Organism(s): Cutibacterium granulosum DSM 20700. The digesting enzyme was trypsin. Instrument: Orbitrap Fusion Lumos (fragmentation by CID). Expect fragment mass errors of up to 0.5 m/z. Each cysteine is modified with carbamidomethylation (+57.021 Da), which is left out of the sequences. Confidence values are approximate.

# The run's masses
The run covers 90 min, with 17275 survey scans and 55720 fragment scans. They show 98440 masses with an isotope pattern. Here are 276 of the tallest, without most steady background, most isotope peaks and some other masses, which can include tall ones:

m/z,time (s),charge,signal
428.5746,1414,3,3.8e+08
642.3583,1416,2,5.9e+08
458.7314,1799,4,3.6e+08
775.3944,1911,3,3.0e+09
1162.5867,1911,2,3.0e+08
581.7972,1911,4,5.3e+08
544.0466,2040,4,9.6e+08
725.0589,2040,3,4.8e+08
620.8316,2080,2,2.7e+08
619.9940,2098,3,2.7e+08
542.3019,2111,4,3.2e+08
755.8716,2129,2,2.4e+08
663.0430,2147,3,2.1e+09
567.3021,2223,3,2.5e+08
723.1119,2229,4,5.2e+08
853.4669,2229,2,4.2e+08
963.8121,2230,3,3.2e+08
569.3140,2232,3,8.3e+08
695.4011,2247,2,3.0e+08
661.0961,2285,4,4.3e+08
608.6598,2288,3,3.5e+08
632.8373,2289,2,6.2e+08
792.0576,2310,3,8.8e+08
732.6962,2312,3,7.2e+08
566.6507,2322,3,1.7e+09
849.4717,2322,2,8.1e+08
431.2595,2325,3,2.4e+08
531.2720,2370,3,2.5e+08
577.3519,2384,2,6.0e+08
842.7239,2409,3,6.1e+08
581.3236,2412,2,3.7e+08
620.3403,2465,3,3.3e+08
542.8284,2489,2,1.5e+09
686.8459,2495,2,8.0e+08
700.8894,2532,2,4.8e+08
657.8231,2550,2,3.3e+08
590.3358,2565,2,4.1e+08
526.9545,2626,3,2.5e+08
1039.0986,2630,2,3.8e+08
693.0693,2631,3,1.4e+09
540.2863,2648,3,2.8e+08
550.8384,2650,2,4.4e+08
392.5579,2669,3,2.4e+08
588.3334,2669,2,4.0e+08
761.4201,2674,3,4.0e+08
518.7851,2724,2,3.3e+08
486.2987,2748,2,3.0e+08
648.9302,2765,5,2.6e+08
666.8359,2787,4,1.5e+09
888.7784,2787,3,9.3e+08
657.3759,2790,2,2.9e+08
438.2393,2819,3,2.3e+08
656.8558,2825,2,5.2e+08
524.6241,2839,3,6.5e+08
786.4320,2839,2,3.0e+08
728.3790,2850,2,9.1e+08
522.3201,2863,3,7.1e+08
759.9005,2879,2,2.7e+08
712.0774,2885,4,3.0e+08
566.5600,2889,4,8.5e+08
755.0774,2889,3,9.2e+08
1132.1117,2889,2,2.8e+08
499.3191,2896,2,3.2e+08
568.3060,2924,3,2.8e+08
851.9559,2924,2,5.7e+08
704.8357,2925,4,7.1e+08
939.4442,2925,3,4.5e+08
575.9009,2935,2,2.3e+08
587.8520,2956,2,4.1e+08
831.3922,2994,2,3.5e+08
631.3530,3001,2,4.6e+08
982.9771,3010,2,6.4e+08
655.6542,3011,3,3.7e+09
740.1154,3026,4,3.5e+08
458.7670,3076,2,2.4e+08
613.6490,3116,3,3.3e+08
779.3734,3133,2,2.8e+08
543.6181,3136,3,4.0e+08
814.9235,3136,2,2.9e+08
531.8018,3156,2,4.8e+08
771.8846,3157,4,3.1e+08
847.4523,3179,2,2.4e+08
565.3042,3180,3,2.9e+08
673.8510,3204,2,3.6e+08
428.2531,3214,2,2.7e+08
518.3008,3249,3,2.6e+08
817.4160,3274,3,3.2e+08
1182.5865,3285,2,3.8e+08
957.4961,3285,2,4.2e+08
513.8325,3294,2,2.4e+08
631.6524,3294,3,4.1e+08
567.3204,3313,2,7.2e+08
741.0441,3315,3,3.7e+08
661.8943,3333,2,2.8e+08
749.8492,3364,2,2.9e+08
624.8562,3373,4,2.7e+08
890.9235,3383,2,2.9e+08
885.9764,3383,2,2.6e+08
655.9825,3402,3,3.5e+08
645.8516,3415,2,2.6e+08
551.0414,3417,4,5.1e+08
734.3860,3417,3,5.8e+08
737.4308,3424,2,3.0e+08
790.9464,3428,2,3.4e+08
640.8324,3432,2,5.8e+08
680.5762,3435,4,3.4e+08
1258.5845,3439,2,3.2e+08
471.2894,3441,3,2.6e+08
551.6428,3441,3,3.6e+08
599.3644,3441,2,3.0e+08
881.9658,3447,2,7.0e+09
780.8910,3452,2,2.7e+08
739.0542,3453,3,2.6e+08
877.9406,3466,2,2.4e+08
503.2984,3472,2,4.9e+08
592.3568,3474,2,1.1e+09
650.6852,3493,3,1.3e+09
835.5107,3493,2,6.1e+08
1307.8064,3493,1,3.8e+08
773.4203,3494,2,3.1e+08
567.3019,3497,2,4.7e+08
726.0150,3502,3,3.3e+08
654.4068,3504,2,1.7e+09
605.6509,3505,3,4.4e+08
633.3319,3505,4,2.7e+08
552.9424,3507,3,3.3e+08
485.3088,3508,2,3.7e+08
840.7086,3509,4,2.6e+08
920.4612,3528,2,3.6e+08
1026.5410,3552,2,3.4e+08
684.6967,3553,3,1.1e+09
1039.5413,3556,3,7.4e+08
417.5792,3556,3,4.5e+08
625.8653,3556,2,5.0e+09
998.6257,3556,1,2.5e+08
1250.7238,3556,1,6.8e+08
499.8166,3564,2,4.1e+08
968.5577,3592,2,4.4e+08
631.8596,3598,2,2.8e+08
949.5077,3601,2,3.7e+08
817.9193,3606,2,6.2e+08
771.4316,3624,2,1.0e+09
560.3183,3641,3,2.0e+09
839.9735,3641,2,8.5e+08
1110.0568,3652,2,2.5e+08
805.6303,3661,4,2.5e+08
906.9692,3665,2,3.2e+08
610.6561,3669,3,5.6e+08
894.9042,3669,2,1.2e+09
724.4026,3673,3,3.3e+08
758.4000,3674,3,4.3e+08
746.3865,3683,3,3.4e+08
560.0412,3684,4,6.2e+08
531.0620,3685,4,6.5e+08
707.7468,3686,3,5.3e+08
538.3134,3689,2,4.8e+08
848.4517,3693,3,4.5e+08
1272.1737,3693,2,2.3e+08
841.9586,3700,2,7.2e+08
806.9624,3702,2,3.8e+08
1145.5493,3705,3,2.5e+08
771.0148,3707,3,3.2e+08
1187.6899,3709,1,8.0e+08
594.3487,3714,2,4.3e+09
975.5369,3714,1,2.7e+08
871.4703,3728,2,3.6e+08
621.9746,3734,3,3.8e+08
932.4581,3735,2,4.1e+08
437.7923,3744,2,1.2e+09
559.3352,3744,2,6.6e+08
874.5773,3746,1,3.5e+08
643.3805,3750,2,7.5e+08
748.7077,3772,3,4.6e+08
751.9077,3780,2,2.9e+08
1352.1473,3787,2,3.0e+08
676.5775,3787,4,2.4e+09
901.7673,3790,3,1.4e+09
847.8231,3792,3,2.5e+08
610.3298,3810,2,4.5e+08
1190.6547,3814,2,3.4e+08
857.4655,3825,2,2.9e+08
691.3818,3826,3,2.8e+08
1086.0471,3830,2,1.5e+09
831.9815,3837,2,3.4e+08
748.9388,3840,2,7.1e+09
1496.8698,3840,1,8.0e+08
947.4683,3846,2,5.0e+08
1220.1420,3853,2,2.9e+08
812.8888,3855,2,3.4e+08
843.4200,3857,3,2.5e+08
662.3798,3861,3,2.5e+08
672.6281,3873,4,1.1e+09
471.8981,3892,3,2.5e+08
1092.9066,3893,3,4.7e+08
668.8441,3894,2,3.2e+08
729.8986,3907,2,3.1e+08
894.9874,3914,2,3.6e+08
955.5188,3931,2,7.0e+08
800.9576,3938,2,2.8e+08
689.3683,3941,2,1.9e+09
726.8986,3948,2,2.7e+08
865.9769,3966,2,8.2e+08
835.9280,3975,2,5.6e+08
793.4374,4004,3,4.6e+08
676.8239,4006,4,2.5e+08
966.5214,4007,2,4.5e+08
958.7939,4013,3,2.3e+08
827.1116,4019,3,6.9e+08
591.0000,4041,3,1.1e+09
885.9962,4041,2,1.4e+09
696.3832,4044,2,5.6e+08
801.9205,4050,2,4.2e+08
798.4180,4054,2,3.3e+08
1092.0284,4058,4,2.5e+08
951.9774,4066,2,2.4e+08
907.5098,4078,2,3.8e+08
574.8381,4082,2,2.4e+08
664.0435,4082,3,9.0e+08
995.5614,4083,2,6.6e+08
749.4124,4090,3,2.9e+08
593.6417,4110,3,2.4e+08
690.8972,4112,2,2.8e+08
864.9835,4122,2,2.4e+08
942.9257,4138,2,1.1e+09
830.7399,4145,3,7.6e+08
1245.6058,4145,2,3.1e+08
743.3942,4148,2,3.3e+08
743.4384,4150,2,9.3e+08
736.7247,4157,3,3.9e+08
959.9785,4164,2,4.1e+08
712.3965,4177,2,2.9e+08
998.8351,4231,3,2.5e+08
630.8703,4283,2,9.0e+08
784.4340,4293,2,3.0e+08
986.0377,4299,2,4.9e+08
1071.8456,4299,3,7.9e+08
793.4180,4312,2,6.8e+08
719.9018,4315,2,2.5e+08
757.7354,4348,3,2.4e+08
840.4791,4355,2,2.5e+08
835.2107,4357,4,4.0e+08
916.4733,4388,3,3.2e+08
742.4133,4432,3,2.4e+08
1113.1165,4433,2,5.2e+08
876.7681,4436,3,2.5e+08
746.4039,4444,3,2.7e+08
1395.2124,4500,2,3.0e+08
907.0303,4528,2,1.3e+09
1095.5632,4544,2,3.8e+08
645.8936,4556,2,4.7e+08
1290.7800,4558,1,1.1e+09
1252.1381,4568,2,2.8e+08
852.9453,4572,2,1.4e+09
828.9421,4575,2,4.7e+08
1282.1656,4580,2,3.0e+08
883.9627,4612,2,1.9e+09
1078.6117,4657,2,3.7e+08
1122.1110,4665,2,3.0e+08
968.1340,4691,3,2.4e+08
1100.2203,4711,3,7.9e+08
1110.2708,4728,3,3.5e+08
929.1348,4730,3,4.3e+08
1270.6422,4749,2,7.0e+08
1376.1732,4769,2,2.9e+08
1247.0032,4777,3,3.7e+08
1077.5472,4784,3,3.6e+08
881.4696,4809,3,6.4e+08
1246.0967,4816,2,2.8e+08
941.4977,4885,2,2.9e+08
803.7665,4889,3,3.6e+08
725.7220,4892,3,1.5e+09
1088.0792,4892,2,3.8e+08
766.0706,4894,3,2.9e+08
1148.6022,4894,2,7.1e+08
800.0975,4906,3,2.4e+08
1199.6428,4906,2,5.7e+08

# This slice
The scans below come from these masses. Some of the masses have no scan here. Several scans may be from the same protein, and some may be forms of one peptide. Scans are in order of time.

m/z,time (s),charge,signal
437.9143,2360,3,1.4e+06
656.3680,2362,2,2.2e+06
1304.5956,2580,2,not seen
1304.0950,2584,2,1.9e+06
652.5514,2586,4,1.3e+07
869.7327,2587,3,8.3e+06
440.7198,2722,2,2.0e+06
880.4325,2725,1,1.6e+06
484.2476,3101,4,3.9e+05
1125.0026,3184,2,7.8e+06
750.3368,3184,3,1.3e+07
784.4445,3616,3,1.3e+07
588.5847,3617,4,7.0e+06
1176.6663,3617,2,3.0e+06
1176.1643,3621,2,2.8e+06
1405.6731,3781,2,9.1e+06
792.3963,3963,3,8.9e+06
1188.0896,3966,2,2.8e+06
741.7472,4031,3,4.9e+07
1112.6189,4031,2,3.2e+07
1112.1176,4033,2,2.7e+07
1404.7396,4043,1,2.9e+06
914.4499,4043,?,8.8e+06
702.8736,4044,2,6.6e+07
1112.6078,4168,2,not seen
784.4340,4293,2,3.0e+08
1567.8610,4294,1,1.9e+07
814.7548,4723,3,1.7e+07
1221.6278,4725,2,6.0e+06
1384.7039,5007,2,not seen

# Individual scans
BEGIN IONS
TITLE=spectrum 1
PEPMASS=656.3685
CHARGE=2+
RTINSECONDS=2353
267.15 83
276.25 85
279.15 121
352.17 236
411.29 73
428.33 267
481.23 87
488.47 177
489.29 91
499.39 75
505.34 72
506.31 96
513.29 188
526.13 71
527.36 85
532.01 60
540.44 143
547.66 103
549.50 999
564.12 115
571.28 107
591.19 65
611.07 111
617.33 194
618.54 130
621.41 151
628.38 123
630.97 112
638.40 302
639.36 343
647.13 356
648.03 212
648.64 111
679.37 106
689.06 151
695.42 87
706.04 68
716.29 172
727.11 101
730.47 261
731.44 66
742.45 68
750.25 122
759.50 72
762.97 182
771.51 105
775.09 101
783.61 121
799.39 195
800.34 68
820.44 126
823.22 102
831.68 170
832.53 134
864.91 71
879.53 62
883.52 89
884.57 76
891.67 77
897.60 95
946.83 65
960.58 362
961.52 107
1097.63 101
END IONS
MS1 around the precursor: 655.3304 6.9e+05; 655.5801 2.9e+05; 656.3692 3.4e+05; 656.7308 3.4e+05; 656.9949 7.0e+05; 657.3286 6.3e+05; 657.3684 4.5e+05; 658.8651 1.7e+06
Fragment matches: 276.25 [y2], 488.47 [y4], 617.33 [y5], 730.47 [y6], 831.68 [y7], 960.58 [y8], 1097.63 [y9], 549.50 [y9++], 352.17 [b3], 481.23 [b4], 695.42 [b6], 647.13 [precursor-H2O++], 731.44 [y6 isotope], 961.52 [y8 isotope]
Sequence: TLHETLEVLTR (near certain)
From: Isoleucine--tRNA ligase (ileS, A0A9X5LTS6)

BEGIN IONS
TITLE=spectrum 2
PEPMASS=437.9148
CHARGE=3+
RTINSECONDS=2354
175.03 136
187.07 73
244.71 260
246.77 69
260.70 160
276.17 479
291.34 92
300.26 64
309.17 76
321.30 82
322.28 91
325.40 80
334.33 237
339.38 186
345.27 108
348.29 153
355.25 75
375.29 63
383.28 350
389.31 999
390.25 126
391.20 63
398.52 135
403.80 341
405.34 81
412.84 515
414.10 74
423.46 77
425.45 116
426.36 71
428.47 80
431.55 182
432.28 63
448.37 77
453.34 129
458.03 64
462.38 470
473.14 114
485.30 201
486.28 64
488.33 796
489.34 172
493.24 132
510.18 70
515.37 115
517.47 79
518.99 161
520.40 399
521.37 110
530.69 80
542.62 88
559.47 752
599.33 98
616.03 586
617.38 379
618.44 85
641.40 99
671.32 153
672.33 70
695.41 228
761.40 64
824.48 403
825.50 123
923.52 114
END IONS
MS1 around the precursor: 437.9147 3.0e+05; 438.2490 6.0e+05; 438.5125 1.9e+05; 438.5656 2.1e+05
Same neutral mass as scan 1, at another charge and at about the same time. The peaks in common include that scan's b6, y2, y4 and y5.
Fragment matches: 175.03 [y1], 276.17 [y2], 389.31 [y3], 488.33 [y4], 244.71 [y4++], 617.38 [y5], 309.17 [y5++], 695.41 [b6], 348.29 [b6++], 824.48 [b7], 412.84 [b7++], 923.52 [b8], 462.38 [b8++], 518.99 [b9++], 599.33 [y5-H2O], 300.26 [y5-H2O++], 339.38 [b6-H2O++], 403.80 [b7-H2O++], 187.07 [a2], 453.34 [b8-H2O++ or a4], 390.25 [y3 isotope], 489.34 [y4 isotope], 618.44 [y5 isotope], 825.50 [b7 isotope]
Sequence: TLHETLEVLTR (near certain)
From: Isoleucine--tRNA ligase (ileS, A0A9X5LTS6)

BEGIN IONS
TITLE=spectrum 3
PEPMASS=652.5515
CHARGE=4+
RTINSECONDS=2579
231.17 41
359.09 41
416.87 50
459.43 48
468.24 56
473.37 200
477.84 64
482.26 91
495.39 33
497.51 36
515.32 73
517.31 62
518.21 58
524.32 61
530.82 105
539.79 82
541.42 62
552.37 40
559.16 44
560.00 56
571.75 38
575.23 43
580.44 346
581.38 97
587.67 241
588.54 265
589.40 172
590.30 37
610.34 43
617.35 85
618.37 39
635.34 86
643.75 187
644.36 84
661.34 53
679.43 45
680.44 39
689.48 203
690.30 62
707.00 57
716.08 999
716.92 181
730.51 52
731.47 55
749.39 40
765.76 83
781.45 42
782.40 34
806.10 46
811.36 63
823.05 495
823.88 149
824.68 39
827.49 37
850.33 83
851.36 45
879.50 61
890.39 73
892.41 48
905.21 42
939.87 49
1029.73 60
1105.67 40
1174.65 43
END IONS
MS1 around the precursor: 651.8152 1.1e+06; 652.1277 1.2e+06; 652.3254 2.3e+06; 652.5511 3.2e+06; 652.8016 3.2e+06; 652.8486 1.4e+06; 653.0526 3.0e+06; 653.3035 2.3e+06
Fragment matches: 661.34 [y6], 716.08 [y12++], 765.76 [y13++], 823.05 [y14++], 879.50 [y15++], 231.17 [b2], 359.09 [b3], 749.39 [b7], 850.33 [b8], 482.26 [b9++], 539.79 [b10++], 587.67 [b16+++], 515.32 [y4-H2O], 644.36 [y6-NH3], 473.37 [b9-H2O++], 580.44 [b11-H2O++], 851.36 [b8 isotope]
Sequence: TEKDSMGTIDVPADHYWGAQTER (near certain)
From: Fumarate hydratase class II (fumC, A0A9X5LTD8)

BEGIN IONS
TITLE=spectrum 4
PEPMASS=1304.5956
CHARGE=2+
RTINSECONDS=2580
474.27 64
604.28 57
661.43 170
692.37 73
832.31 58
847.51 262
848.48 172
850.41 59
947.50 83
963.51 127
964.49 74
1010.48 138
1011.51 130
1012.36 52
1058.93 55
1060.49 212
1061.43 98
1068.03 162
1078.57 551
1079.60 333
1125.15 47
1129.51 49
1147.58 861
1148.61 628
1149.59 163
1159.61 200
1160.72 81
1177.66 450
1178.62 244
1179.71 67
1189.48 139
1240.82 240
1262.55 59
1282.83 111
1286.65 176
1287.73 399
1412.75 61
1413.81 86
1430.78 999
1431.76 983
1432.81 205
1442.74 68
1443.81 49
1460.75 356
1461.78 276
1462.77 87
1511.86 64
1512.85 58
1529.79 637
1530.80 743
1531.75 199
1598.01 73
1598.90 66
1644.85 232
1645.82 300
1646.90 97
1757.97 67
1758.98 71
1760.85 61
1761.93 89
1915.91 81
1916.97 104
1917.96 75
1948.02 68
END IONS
Fragment matches: 604.28 [y5], 661.43 [y6], 847.51 [y7], 1010.48 [y8], 1147.58 [y9], 1262.55 [y10], 1430.78 [y12], 1529.79 [y13], 1644.85 [y14], 1757.97 [y15], 1915.91 [y17], 1125.15 [y20++], 1189.48 [y21++], 474.27 [b4], 692.37 [b6], 850.41 [b8], 963.51 [b9], 1078.57 [b10], 1177.66 [b11], 1460.75 [b14], 1598.01 [b15], 1760.85 [b16], 1129.51 [y9-H2O], 1412.75 [y12-H2O], 1413.81 [y12-NH3], 1511.86 [y13-H2O], 832.31 [b8-H2O], 1060.49 [b10-H2O], 1159.61 [b11-H2O], 1442.74 [b14-H2O], 848.48 [y7 isotope], 964.49 [b9 isotope], 1061.43 [b10-H2O isotope], 1079.60 [b10 isotope], 1148.61 [y9 isotope], 1160.72 [b11-H2O isotope], 1178.62 [b11 isotope], 1431.76 [y12 isotope], 1461.78 [b14 isotope], 1530.80 [y13 isotope], 1598.90 [b15 isotope], 1758.98 [y15 isotope], 1916.97 [y17 isotope]
Sequence: TEKDSMGTIDVPADHYWGAQTER as its M+1 isotope (near certain)
From: Fumarate hydratase class II (fumC, A0A9X5LTD8)

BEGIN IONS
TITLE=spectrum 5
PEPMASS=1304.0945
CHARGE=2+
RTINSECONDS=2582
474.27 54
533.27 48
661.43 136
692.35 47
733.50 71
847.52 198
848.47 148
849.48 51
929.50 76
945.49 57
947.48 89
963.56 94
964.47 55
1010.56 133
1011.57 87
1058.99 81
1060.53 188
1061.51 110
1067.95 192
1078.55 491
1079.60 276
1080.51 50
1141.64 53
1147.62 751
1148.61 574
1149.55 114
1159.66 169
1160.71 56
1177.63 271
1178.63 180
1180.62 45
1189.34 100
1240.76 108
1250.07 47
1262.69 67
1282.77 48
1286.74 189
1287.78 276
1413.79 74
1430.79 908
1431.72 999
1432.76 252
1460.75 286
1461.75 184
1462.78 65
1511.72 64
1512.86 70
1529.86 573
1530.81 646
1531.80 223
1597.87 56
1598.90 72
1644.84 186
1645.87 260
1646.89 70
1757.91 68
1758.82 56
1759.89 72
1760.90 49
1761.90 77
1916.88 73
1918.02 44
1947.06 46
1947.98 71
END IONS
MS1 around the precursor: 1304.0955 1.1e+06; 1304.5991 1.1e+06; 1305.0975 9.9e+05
Fragment matches: 661.43 [y6], 847.52 [y7], 1010.56 [y8], 1147.62 [y9], 1262.69 [y10], 1430.79 [y12], 1529.86 [y13], 1644.84 [y14], 1757.91 [y15], 1067.95 [y19++], 1189.34 [y21++], 474.27 [b4], 692.35 [b6], 963.56 [b9], 1078.55 [b10], 1177.63 [b11], 1460.75 [b14], 1597.87 [b15], 1760.90 [b16], 1947.06 [b17], 1413.79 [y12-NH3], 1511.72 [y13-H2O], 1512.86 [y13-NH3], 945.49 [b9-H2O], 1060.53 [b10-H2O], 1159.66 [b11-H2O], 964.47 [b9 isotope], 1011.57 [y8 isotope], 1079.60 [b10 isotope], 1148.61 [y9 isotope], 1178.63 [b11 isotope], 1431.72 [y12 isotope], 1461.75 [b14 isotope], 1530.81 [y13 isotope], 1758.82 [y15 isotope]
Sequence: TEKDSMGTIDVPADHYWGAQTER (near certain)
From: Fumarate hydratase class II (fumC, A0A9X5LTD8)

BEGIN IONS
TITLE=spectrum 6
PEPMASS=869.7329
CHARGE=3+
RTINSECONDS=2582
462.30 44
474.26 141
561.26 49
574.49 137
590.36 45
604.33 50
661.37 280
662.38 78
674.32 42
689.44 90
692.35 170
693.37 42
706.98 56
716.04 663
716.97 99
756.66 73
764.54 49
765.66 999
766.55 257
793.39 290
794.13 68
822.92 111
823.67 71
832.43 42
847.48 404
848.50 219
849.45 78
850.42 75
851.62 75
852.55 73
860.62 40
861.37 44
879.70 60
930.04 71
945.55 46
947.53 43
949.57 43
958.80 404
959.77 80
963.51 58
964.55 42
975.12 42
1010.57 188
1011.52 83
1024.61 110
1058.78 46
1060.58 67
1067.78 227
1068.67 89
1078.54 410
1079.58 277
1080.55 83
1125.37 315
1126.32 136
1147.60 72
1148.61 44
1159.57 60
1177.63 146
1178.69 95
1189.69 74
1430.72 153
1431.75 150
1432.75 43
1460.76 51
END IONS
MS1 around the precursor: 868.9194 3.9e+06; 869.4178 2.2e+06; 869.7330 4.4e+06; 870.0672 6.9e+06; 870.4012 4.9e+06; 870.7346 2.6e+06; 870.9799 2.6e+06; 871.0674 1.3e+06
Same neutral mass as scan 3, at another charge and at about the same time. Recurring here: that scan's y6, y12++, y13++, y14++ and y15++.
Fragment matches: 604.33 [y5], 661.37 [y6], 847.48 [y7], 1010.57 [y8], 1147.60 [y9], 574.49 [y9++], 1430.72 [y12], 716.04 [y12++], 765.66 [y13++], 822.92 [y14++], 879.70 [y15++], 930.04 [y16++], 958.80 [y17++], 1067.78 [y19++], 1125.37 [y20++], 793.39 [y21+++], 474.26 [b4], 561.26 [b5], 692.35 [b6], 963.51 [b9], 1078.54 [b10], 1177.63 [b11], 1460.76 [b14], 949.57 [y17-H2O++], 674.32 [b6-H2O], 832.43 [b8-H2O], 945.55 [b9-H2O], 1060.58 [b10-H2O], 1159.57 [b11-H2O], 662.38 [y6 isotope], 693.37 [b6 isotope], 848.50 [y7 isotope], 964.55 [b9 isotope], 1011.52 [y8 isotope], 1079.58 [b10 isotope], 1148.61 [y9 isotope], 1178.69 [b11 isotope], 1431.75 [y12 isotope]
Sequence: TEKDSMGTIDVPADHYWGAQTER (near certain)
From: Fumarate hydratase class II (fumC, A0A9X5LTD8)

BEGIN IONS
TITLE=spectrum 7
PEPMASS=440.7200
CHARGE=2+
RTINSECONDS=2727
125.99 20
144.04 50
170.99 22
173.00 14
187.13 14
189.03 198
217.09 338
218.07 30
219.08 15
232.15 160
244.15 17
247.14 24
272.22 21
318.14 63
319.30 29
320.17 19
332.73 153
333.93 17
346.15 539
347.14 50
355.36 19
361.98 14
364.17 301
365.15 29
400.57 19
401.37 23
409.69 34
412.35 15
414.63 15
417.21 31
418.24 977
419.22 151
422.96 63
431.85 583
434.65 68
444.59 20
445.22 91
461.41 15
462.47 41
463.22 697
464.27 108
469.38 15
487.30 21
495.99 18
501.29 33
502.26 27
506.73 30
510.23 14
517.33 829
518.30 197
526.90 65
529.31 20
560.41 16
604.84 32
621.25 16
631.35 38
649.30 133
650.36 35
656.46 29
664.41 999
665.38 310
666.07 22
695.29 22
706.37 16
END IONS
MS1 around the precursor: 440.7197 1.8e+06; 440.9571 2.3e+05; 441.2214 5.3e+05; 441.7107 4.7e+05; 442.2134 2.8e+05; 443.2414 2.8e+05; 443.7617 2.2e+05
Fragment matches: 232.15 [y2], 418.24 [y3], 517.33 [y4], 664.41 [y5], 332.73 [y5++], 217.09 [b2], 364.17 [b3], 463.22 [b4], 649.30 [b5], 346.15 [b3-H2O], 445.22 [b4-H2O], 631.35 [b5-H2O], 189.03 [a2], 431.85 [precursor-H2O++], 365.15 [b3 isotope], 419.22 [y3 isotope], 464.27 [b4 isotope], 518.30 [y4 isotope], 650.36 [b5 isotope], 665.38 [y5 isotope]
Sequence: DTFVWGR (near certain)
From: Fumarate hydratase class II (fumC, A0A9X5LTD8)

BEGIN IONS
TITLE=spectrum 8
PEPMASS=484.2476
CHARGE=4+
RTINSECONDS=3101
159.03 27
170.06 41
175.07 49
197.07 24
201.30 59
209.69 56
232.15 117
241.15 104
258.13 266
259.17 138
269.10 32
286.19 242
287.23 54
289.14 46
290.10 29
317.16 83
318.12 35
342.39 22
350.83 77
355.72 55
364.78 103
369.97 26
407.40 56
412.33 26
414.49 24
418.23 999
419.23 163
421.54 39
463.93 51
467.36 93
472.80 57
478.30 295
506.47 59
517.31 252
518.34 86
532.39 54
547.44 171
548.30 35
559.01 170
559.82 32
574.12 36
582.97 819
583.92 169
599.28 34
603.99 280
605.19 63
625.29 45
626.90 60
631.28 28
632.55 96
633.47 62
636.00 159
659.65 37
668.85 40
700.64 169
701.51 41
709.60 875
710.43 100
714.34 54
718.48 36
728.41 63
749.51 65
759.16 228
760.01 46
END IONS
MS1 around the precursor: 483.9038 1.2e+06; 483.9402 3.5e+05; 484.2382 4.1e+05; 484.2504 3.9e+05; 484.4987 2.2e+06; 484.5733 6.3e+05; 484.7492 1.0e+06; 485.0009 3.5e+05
Against scan 7, this peptide measures about 1053.54 Da heavier. Shared peaks include that scan's y2, y3 and y4.
Fragment matches: 175.07 [y1], 232.15 [y2], 418.23 [y3], 517.31 [y4], 547.44 [y9++], 603.99 [y10++], 599.28 [b5], 728.41 [b6], 364.78 [b6++], 636.00 [b11++], 709.60 [b12++], 759.16 [b13++], 159.03 [immonium W], 419.23 [y3 isotope], 518.34 [y4 isotope]
Sequence: SLHNFEIGRDTFVWGR (near certain)
From: Fumarate hydratase class II (fumC, A0A9X5LTD8)

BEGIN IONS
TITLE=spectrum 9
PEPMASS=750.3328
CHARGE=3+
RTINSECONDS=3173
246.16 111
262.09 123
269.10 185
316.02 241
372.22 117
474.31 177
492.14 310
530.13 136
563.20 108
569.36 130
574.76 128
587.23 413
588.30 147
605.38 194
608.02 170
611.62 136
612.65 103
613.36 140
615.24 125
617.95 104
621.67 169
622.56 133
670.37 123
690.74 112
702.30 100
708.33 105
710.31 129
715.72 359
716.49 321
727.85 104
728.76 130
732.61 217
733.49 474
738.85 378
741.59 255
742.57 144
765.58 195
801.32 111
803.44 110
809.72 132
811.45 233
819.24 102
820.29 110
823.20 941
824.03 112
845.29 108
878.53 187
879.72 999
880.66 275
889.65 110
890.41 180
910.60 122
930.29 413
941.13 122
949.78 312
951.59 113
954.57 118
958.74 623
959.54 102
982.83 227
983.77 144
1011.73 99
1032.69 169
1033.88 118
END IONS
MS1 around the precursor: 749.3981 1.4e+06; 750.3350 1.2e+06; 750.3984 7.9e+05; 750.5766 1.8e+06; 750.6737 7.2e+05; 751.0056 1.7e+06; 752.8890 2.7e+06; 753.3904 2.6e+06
Compared with scan 6, this peptide measures about 358.20 Da lighter. The peaks in common include scan 6's y12++, y13++, y15++, y16++ and y17++. Moved by the same mass: that scan's b9 to 605.38 (b6 here), b11 to 819.24 (b8 here).
Fragment matches: 715.72 [y12++], 765.58 [y13++], 879.72 [y15++], 930.29 [y16++], 958.74 [y17++], 492.14 [b5], 605.38 [b6], 819.24 [b8], 316.02 [b3-H2O], 801.32 [b8-H2O], 823.20 [y14++ or b15++]
Sequence: DSMGTIDVPADHYWGAQTER (very likely)
From: Fumarate hydratase class II (fumC, A0A9X5LTD8)

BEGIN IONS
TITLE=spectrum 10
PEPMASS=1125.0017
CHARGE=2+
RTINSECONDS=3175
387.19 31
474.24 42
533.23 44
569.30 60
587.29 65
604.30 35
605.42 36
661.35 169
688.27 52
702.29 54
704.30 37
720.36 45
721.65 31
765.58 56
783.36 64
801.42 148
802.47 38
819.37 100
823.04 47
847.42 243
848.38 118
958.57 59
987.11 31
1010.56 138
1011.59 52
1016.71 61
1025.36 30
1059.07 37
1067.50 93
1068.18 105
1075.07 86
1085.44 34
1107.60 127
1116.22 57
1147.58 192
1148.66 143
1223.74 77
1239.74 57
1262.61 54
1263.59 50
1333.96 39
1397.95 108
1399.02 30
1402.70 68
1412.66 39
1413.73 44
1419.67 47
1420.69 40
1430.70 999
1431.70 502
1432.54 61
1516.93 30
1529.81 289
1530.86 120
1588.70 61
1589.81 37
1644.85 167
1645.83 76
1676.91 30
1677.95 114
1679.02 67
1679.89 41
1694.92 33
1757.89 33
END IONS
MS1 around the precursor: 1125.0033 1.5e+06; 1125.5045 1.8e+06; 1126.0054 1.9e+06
The same neutral mass as scan 9, in a different charge state and at about the same time. Recurring here: scan 9's b6, b8, y13++ and y17++.
Fragment matches: 533.23 [y4], 604.30 [y5], 661.35 [y6], 847.42 [y7], 1010.56 [y8], 1147.58 [y9], 1262.61 [y10], 1430.70 [y12], 1529.81 [y13], 765.58 [y13++], 1644.85 [y14], 823.04 [y14++], 1757.89 [y15], 958.57 [y17++], 1067.50 [y19++], 605.42 [b6], 720.36 [b7], 819.37 [b8], 1239.74 [b12], 1402.70 [b13], 1588.70 [b14], 387.19 [y3-H2O], 1412.66 [y12-H2O], 1413.73 [y12-NH3], 474.24 [b5-H2O], 587.29 [b6-H2O], 702.29 [b7-H2O], 801.42 [b8-H2O], 1116.22 [precursor-H2O++], 802.47 [b8-H2O isotope], 848.38 [y7 isotope], 1011.59 [y8 isotope], 1148.66 [y9 isotope], 1263.59 [y10 isotope], 1431.70 [y12 isotope], 1530.86 [y13 isotope], 1589.81 [b14 isotope]
Sequence: DSMGTIDVPADHYWGAQTER (near certain)
From: Fumarate hydratase class II (fumC, A0A9X5LTD8)

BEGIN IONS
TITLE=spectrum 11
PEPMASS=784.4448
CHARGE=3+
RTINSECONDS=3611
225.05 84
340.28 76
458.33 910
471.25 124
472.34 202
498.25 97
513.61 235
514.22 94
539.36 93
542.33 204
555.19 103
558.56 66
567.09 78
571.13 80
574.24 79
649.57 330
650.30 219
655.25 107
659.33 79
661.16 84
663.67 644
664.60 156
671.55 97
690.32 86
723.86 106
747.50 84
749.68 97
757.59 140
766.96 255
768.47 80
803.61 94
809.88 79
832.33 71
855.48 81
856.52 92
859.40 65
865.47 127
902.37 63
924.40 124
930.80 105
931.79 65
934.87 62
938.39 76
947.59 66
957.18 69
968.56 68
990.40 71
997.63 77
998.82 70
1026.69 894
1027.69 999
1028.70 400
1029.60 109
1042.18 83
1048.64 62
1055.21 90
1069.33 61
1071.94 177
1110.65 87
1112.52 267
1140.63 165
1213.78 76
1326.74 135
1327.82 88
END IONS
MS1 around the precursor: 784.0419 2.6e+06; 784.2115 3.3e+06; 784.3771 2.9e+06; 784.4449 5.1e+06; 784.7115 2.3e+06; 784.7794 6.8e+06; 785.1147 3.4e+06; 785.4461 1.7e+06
Fragment matches: 472.34 [y4], 757.59 [y7], 1112.52 [y22++], 471.25 [b5], 855.48 [y8-NH3], 340.28 [b4-H2O], 542.33 [b6 or b11++], 663.67 [y13++ or b13++], 1026.69 [y10 or b10]
Sequence: KSAALANKELGELPGDVADLIVK (very likely)
From: Fumarate hydratase class II (fumC, A0A9X5LTD8)

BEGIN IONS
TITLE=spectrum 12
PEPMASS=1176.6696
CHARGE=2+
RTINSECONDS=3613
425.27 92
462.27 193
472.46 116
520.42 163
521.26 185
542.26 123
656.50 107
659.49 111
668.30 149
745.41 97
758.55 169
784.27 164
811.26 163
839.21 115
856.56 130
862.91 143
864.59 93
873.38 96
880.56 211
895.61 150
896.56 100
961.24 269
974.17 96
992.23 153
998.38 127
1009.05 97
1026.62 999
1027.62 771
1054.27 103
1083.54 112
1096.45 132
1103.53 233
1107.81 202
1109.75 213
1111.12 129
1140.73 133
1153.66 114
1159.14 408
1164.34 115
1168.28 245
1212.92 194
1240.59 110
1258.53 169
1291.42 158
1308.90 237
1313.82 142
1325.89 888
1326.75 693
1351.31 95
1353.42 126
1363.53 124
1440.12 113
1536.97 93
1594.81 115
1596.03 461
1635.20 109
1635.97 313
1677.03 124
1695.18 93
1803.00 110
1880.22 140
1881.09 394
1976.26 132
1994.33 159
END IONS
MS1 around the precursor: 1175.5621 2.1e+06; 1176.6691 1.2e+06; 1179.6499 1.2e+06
Fragment matches: 472.46 [y4], 1325.89 [y13], 1881.09 [y18], 1994.33 [y19], 542.26 [b6], 656.50 [b7], 1083.54 [b11], 1212.92 [b12], 1594.81 [b16], 1880.22 [b19], 895.61 [b9-H2O], 1677.03 [b17-NH3], 1026.62 [y10 or b10], 1308.90 [b13-NH3 or y13-NH3], 1976.26 [y19-H2O or b20-NH3], 1326.75 [y13 isotope]
Sequence: KSAALANKELGELPGDVADLIVK as its M+1 isotope (very likely); or KSAALAN(+0.98)KELGELPGDVADLIVK (long shot)
From: Fumarate hydratase class II (fumC, A0A9X5LTD8)

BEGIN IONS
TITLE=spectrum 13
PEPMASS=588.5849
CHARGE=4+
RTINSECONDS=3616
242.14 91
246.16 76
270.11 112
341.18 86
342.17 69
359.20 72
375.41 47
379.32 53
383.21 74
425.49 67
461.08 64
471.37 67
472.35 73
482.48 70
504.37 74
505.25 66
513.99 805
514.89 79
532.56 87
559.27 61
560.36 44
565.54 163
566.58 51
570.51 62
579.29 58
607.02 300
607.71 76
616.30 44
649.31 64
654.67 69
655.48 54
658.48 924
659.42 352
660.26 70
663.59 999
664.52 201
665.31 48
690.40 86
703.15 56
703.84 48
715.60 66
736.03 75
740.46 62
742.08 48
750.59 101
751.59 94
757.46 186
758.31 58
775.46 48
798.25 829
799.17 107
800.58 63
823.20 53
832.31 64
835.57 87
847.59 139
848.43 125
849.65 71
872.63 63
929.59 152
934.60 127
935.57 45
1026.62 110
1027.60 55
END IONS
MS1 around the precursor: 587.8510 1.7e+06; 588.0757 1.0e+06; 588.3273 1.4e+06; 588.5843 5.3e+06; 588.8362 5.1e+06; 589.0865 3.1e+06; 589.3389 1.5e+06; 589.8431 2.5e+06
The same neutral mass as scan 11, in a different charge state and at about the same time. Recurring here: that scan's b5, y4 and y7.
Fragment matches: 246.16 [y2], 359.20 [y3], 472.35 [y4], 658.48 [y6], 757.46 [y7], 872.63 [y8], 929.59 [y9], 471.37 [b5], 607.02 [b12++], 798.25 [b16++], 532.56 [b16+++], 847.59 [b17++], 565.54 [b17+++], 270.11 [b3-NH3], 341.18 [b4-NH3 or y3-H2O], 513.99 [b10++ or y10++], 663.59 [b13++ or y13++], 1026.62 [y10 or b10], 659.42 [y6 isotope], 758.31 [y7 isotope]
Sequence: KSAALANKELGELPGDVADLIVK (near certain)
From: Fumarate hydratase class II (fumC, A0A9X5LTD8)

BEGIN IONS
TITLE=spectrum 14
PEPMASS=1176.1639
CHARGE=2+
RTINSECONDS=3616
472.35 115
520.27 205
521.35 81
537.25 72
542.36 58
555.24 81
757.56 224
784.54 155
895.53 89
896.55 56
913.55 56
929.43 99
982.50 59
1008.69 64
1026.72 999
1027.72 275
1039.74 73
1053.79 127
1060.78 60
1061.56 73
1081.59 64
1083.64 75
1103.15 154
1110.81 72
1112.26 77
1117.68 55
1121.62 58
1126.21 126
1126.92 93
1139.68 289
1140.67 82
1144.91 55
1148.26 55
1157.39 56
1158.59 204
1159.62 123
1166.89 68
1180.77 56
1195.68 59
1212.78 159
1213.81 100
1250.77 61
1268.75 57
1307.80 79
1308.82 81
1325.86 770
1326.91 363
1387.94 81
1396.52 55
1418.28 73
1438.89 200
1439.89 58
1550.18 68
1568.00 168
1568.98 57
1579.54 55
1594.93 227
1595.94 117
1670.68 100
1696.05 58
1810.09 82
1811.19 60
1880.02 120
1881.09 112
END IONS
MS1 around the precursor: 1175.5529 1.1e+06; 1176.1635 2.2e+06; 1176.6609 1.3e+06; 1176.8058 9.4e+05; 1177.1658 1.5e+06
Same neutral mass as scan 11, in a different charge state and at about the same time. The peaks in common include that scan's y4, y7 and y22++.
Fragment matches: 472.35 [y4], 757.56 [y7], 929.43 [y9], 1139.68 [y11], 1268.75 [y12], 1438.89 [y14], 1568.00 [y15], 1696.05 [y16], 1810.09 [y17], 1881.09 [y18], 1112.26 [y22++], 542.36 [b6], 784.54 [b8], 913.55 [b9], 1083.64 [b11], 1212.78 [b12], 1594.93 [b16], 1880.02 [b19], 1053.79 [b21++], 1250.77 [y12-H2O], 895.53 [b9-H2O], 1195.68 [b12-NH3], 1026.72 [y10 or b10], 1103.15 [b22++ or y22-H2O++], 1308.82 [b13-NH3 or y13-NH3], 1325.86 [y13 or b13], 1140.67 [y11 isotope], 1213.81 [b12 isotope], 1439.89 [y14 isotope], 1568.98 [y15 isotope], 1595.94 [b16 isotope], 1811.19 [y17 isotope]
Sequence: KSAALANKELGELPGDVADLIVK (near certain)
From: Fumarate hydratase class II (fumC, A0A9X5LTD8)

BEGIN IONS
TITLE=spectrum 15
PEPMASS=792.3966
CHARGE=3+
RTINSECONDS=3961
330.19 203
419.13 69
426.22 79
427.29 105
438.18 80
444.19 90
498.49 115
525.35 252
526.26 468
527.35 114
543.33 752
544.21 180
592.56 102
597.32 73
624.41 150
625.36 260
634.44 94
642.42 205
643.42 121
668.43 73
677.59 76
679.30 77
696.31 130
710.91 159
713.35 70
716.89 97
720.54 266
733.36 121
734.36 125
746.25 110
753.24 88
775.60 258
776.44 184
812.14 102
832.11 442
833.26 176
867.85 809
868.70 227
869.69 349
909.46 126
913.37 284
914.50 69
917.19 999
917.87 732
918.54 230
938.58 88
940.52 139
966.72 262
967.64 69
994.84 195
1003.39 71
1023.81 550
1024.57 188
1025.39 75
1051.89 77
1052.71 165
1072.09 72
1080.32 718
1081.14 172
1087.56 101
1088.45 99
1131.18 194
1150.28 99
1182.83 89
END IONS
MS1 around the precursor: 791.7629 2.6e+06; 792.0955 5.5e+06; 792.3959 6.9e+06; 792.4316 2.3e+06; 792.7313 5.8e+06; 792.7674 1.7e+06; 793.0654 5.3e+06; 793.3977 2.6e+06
Fragment matches: 710.91 [y14++], 775.60 [y15++], 832.11 [y16++], 867.85 [y17++], 917.19 [y18++], 966.72 [y19++], 1023.81 [y20++], 1080.32 [y21++], 330.19 [b3], 444.19 [b4], 543.33 [b5], 642.42 [b6], 713.35 [b7], 426.22 [b4-H2O], 427.29 [b4-NH3], 525.35 [b5-H2O], 526.26 [b5-NH3], 624.41 [b6-H2O], 625.36 [b6-NH3], 696.31 [b7-NH3], 938.58 [b9-NH3], 527.35 [b5-NH3 isotope], 544.21 [b5 isotope]
Sequence: SELNVVALESFSSAGDLVDHSAK (very likely)
From: Isoleucine--tRNA ligase (ileS, A0A9X5LTS6)

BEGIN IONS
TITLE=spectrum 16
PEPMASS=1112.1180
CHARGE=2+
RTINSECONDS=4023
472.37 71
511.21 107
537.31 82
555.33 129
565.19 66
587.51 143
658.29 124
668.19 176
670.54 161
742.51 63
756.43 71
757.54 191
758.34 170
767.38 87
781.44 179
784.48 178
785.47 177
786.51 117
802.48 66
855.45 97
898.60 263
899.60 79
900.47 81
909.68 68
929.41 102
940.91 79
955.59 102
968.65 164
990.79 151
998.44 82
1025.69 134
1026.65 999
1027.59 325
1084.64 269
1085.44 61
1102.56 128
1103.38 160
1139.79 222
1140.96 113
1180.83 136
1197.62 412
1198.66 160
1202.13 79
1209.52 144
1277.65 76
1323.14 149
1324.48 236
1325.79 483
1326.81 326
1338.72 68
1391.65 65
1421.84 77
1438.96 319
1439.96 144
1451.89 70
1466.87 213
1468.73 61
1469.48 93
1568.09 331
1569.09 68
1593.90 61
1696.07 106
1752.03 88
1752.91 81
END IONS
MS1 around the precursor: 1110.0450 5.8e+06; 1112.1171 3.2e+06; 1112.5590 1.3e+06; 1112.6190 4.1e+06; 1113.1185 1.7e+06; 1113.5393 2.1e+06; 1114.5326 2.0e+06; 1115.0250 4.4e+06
Relative to scan 14, this peptide measures about 128.09 Da lighter. Shared peaks include that scan's y4, y7, y11, y14, y15 and y16. Moved by the same mass: that scan's b9 to 785.47 (b8 here), b11 to 955.59 (b10 here), b12 to 1084.64 (b11 here), b16 to 1466.87 (b15 here), b19 to 1752.03 (b18 here).
Fragment matches: 472.37 [y4], 587.51 [y5], 757.54 [y7], 1026.65 [y10], 1139.79 [y11], 1325.79 [y13], 1438.96 [y14], 1568.09 [y15], 784.48 [y15++], 1696.07 [y16], 785.47 [b8], 898.60 [b9], 955.59 [b10], 1084.64 [b11], 1197.62 [b12], 1466.87 [b15], 1752.03 [b18], 1421.84 [y14-NH3], 511.21 [b6-NH3], 767.38 [b8-H2O], 1277.65 [b13-NH3], 1103.38 [precursor-H2O++], 786.51 [b8 isotope], 899.60 [b9 isotope], 1027.59 [y10 isotope], 1140.96 [y11 isotope], 1198.66 [b12 isotope], 1326.81 [y13 isotope], 1439.96 [y14 isotope], 1569.09 [y15 isotope], 1752.91 [b18 isotope]
Sequence: SAALANKELGELPGDVADLIVK (near certain)
From: Fumarate hydratase class II (fumC, A0A9X5LTD8)

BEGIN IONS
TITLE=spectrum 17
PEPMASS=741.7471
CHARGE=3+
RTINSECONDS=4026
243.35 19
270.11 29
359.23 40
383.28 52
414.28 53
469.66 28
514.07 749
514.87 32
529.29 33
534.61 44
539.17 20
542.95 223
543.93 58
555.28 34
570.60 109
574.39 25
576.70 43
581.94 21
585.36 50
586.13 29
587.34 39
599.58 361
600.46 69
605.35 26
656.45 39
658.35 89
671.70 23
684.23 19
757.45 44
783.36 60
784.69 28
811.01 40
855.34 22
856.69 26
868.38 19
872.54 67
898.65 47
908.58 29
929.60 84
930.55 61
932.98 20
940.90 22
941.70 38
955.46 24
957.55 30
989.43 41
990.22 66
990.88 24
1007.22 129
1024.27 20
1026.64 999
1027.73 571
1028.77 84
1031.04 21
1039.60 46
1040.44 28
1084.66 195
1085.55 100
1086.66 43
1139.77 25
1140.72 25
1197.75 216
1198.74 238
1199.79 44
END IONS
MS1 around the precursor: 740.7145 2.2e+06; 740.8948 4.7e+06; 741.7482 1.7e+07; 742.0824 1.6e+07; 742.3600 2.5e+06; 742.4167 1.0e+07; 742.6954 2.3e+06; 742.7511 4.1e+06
Same neutral mass as scan 16, at another charge and at about the same time. Recurring here: scan 16's b9, b11, b12, y5, y10, y11 and y15++.
Fragment matches: 359.23 [y3], 587.34 [y5], 658.35 [y6], 872.54 [y8], 929.60 [y9], 1026.64 [y10], 514.07 [y10++], 1139.77 [y11], 570.60 [y11++], 784.69 [y15++], 414.28 [b5], 656.45 [b7], 898.65 [b9], 1084.66 [b11], 542.95 [b11++], 1197.75 [b12], 599.58 [b12++], 930.55 [y9 isotope], 1027.73 [y10 isotope], 1085.55 [b11 isotope]
Sequence: SAALANKELGELPGDVADLIVK (near certain)
From: Fumarate hydratase class II (fumC, A0A9X5LTD8)

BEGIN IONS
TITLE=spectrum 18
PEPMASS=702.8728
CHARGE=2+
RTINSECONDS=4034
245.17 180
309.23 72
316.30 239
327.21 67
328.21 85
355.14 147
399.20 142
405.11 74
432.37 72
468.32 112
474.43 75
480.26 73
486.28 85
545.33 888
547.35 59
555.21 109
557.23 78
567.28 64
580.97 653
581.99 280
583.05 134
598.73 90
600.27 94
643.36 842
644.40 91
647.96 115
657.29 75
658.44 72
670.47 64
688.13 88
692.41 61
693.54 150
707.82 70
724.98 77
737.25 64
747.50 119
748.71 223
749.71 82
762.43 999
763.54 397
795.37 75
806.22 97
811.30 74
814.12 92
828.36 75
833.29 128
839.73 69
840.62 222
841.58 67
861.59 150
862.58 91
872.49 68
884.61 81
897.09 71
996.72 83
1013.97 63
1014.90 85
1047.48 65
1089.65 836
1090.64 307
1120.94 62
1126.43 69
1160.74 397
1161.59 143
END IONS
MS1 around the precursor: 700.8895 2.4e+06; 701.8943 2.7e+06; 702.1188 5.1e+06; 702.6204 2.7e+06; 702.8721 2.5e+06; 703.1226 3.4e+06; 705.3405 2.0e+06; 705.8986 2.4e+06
Fragment matches: 762.43 [y6], 861.59 [y7], 1089.65 [y9], 545.33 [y9++], 1160.74 [y10], 580.97 [y10++], 245.17 [b2], 316.30 [b3], 643.36 [b6], 644.40 [b6 isotope], 763.54 [y6 isotope], 862.58 [y7 isotope], 1090.64 [y9 isotope], 1161.59 [y10 isotope]
Sequence: LMAPMVPFITER (very likely)
From: Isoleucine--tRNA ligase (ileS, A0A9X5LTS6)

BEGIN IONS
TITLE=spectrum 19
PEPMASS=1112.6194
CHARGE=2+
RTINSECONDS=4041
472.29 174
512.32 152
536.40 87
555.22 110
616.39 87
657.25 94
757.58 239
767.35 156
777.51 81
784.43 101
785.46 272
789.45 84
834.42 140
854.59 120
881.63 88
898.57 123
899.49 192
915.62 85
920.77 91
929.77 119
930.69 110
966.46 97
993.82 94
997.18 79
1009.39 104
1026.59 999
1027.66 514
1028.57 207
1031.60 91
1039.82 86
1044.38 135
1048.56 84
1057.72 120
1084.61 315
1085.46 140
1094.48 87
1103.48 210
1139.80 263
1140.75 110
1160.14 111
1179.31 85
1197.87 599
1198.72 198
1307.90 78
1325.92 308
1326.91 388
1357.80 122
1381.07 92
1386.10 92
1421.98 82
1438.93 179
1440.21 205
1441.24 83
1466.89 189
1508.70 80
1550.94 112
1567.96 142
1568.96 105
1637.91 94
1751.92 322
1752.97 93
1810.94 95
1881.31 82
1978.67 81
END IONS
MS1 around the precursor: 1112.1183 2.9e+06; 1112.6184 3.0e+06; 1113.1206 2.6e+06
Fragment matches: 757.58 [y7], 929.77 [y9], 1026.59 [y10], 1139.80 [y11], 1325.92 [y13], 1438.93 [y14], 1567.96 [y15], 997.18 [y19++], 785.46 [b8], 898.57 [b9], 1084.61 [b11], 1197.87 [b12], 1466.89 [b15], 1751.92 [b18], 854.59 [y8-H2O], 1307.90 [y13-H2O], 1550.94 [y15-NH3], 881.63 [b9-NH3], 1103.48 [precursor-H2O++], 1027.66 [y10 isotope], 1085.46 [b11 isotope], 1140.75 [y11 isotope], 1198.72 [b12 isotope], 1568.96 [y15 isotope], 1752.97 [b18 isotope]
Sequence: SAALANKELGELPGDVADLIVK as its M+1 isotope (very likely)
From: Fumarate hydratase class II (fumC, A0A9X5LTD8)

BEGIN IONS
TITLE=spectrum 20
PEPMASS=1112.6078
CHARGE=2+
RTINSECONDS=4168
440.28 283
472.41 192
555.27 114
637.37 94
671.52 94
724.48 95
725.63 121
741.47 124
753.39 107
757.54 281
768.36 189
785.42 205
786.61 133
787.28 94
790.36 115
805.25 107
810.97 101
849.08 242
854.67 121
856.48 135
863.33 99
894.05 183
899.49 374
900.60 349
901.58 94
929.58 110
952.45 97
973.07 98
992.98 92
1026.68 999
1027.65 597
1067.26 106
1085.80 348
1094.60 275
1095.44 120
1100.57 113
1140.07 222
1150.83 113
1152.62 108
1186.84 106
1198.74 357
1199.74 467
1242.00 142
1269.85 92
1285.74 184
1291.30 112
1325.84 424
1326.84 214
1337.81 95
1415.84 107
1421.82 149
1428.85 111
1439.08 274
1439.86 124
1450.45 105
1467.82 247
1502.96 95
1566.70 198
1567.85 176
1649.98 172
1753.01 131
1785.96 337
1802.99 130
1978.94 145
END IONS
Compared with scan 16, this peptide measures about 0.98 Da heavier. Shared peaks include scan 16's y4, y7, y10, y13 and y14.
Fragment matches: 472.41 [y4], 757.54 [y7], 929.58 [y9], 1026.68 [y10], 1325.84 [y13], 1439.08 [y14], 899.49 [b9], 1085.80 [b11], 1198.74 [b12], 1467.82 [b15], 1566.70 [b16], 1753.01 [b18], 1978.94 [b20], 854.67 [y8-H2O], 1421.82 [y14-NH3], 768.36 [b8-H2O], 1027.65 [y10 isotope], 1326.84 [y13 isotope]
Sequence: SAALAN(+0.98)KELGELPGDVADLIVK (likely)
From: Fumarate hydratase class II (fumC, A0A9X5LTD8), if the peptide is right

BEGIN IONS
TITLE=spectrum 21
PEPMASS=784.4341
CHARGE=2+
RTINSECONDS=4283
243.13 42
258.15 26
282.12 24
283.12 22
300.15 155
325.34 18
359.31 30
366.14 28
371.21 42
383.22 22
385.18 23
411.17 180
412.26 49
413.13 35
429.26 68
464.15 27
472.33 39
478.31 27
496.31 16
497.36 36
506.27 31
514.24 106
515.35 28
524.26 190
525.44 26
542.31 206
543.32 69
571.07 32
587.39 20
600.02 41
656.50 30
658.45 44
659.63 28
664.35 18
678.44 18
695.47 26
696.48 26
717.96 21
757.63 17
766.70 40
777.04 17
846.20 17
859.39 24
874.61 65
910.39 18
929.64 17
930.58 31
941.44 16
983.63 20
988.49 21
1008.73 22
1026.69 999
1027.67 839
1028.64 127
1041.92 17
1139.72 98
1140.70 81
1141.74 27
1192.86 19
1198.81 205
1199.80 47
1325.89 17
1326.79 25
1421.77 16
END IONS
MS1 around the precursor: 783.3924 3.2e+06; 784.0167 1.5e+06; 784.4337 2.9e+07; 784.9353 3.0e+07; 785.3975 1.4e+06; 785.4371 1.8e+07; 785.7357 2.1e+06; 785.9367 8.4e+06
Against scan 17, the neutral mass is about 655.37 Da lighter. Shared peaks include that scan's y3, y5, y6, y10 and y11. Moved by the same mass: scan 17's b9 to 243.13 (b2 here), b11 to 429.26 (b4 here), b12 to 542.31 (b5 here).
Fragment matches: 359.31 [y3], 472.33 [y4], 587.39 [y5], 658.45 [y6], 1026.69 [y10], 1139.72 [y11], 243.13 [b2], 300.15 [b3], 429.26 [b4], 542.31 [b5], 1008.73 [y10-H2O], 282.12 [b3-H2O], 411.17 [b4-H2O], 524.26 [b5-H2O], 514.24 [a5 or y10++], 412.26 [b4-H2O isotope], 525.44 [b5-H2O isotope], 543.32 [b5 isotope], 1140.70 [y11 isotope]
Sequence: ELGELPGDVADLIVK (near certain)
From: Fumarate hydratase class II (fumC, A0A9X5LTD8)

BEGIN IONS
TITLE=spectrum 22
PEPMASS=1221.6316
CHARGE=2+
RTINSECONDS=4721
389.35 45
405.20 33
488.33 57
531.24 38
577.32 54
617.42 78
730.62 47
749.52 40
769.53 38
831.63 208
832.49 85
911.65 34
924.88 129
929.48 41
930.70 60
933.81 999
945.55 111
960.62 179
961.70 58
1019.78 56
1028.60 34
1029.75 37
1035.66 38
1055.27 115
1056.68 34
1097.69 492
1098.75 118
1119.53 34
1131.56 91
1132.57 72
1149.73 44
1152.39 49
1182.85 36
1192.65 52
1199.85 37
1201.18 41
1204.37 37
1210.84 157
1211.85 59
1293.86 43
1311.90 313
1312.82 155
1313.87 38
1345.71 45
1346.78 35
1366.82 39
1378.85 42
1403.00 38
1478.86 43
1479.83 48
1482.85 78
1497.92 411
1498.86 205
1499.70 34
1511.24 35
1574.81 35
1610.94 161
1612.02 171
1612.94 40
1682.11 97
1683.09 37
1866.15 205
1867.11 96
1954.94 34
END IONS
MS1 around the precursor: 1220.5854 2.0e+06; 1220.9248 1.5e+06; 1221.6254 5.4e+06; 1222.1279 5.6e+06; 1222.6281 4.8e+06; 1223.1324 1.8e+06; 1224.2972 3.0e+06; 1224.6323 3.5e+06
Compared with scan 2, this peptide measures about 1130.53 Da heavier. Recurring here: scan 2's y3, y4 and y5. Moved by the same mass: that scan's b7 to 1954.94 (b17 here).
Fragment matches: 389.35 [y3], 488.33 [y4], 617.42 [y5], 730.62 [y6], 831.63 [y7], 960.62 [y8], 1097.69 [y9], 1210.84 [y10], 1311.90 [y11], 1497.92 [y12], 749.52 [y12++], 1610.94 [y13], 1682.11 [y14], 1866.15 [y16], 933.81 [y16++], 1019.78 [y18++], 1055.27 [y19++], 405.20 [b3], 577.32 [b5], 832.49 [b8], 945.55 [b9], 1131.56 [b10], 1345.71 [b12], 1482.85 [b13], 1954.94 [b17], 1293.86 [y11-H2O], 1479.83 [y12-H2O], 924.88 [y16-H2O++], 961.70 [y8 isotope], 1098.75 [y9 isotope], 1132.57 [b10 isotope], 1211.85 [y10 isotope], 1312.82 [y11 isotope], 1346.78 [b12 isotope], 1498.86 [y12 isotope], 1612.02 [y13 isotope], 1683.09 [y14 isotope], 1867.11 [y16 isotope]
Sequence: FWAGDPSALWTLHETLEVLTR (near certain)
From: Isoleucine--tRNA ligase (ileS, A0A9X5LTS6)

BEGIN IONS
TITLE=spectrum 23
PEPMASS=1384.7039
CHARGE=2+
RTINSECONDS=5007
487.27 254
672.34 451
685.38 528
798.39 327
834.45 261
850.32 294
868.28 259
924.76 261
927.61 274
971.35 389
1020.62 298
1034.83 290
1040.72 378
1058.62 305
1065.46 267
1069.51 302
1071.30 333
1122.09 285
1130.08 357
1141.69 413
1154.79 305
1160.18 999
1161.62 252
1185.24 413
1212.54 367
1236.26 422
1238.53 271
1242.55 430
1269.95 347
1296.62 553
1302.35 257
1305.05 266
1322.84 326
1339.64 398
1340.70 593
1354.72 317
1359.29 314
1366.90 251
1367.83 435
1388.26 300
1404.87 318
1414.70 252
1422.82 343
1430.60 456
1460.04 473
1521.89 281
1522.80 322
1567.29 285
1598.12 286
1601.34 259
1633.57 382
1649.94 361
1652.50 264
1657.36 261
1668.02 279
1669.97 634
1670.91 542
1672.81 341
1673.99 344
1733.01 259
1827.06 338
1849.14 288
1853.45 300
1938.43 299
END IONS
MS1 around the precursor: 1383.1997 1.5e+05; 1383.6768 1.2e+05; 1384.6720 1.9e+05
Fragment matches: 487.27 [y4], 685.38 [y6], 798.39 [y7], 927.61 [y8], 1040.72 [y9], 1339.64 [y12], 672.34 [b6], 1521.89 [y14-H2O], 1212.54 [b11-NH3]
Sequence: EGWSVLNEQGETVALDLEITPQLAR (likely)
From: Isoleucine--tRNA ligase (ileS, A0A9X5LTS6), if the peptide is right

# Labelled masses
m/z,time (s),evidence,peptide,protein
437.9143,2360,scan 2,TLHETLEVLTR,ileS
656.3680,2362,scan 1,TLHETLEVLTR,ileS
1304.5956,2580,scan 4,TEKDSMGTIDVPADHYWGAQTER as its M+1 isotope,fumC
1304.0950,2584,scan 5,TEKDSMGTIDVPADHYWGAQTER,fumC
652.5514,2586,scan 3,TEKDSMGTIDVPADHYWGAQTER,fumC
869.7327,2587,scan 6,TEKDSMGTIDVPADHYWGAQTER,fumC
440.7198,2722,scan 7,DTFVWGR,fumC
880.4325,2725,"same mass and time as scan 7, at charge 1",DTFVWGR,fumC
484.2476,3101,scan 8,SLHNFEIGRDTFVWGR,fumC
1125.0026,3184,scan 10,DSMGTIDVPADHYWGAQTER,fumC
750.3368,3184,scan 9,DSMGTIDVPADHYWGAQTER,fumC
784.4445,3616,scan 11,KSAALANKELGELPGDVADLIVK,fumC
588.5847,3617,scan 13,KSAALANKELGELPGDVADLIVK,fumC
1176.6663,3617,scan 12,KSAALANKELGELPGDVADLIVK as its M+1 isotope,fumC
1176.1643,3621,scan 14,KSAALANKELGELPGDVADLIVK,fumC
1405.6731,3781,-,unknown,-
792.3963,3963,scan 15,SELNVVALESFSSAGDLVDHSAK,ileS
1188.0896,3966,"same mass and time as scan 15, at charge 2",SELNVVALESFSSAGDLVDHSAK,ileS
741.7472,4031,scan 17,SAALANKELGELPGDVADLIVK,fumC
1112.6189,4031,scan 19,SAALANKELGELPGDVADLIVK as its M+1 isotope,fumC
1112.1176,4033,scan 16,SAALANKELGELPGDVADLIVK,fumC
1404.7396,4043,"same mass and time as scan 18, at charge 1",LMAPMVPFITER,ileS
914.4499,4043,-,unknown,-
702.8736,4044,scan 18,LMAPMVPFITER,ileS
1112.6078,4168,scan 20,SAALAN(+0.98)KELGELPGDVADLIVK (uncertain),"fumC, if the peptide is right"
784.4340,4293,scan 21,ELGELPGDVADLIVK,fumC
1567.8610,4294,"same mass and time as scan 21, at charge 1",ELGELPGDVADLIVK,fumC
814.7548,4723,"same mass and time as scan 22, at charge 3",FWAGDPSALWTLHETLEVLTR,ileS
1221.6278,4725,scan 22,FWAGDPSALWTLHETLEVLTR,ileS
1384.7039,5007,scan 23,EGWSVLNEQGETVALDLEITPQLAR (uncertain),"ileS, if the peptide is right"

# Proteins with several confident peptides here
- Scans 1, 2, 15, 18 and 22: 4 peptides of Isoleucine--tRNA ligase (ileS, A0A9X5LTS6). These scans cover residues 827-859 and 945-967 of its 1136 residues. Scan 23 may belong here too.
- Scans 3, 4, 5, 6, 7, 8, 9, 10, 11, 12, 13, 14, 16, 17, 19 and 21: 7 peptides of Fumarate hydratase class II (fumC, A0A9X5LTD8). These scans cover residues 6-44 and 55-77 of its 469 residues. Scan 20 may belong here too.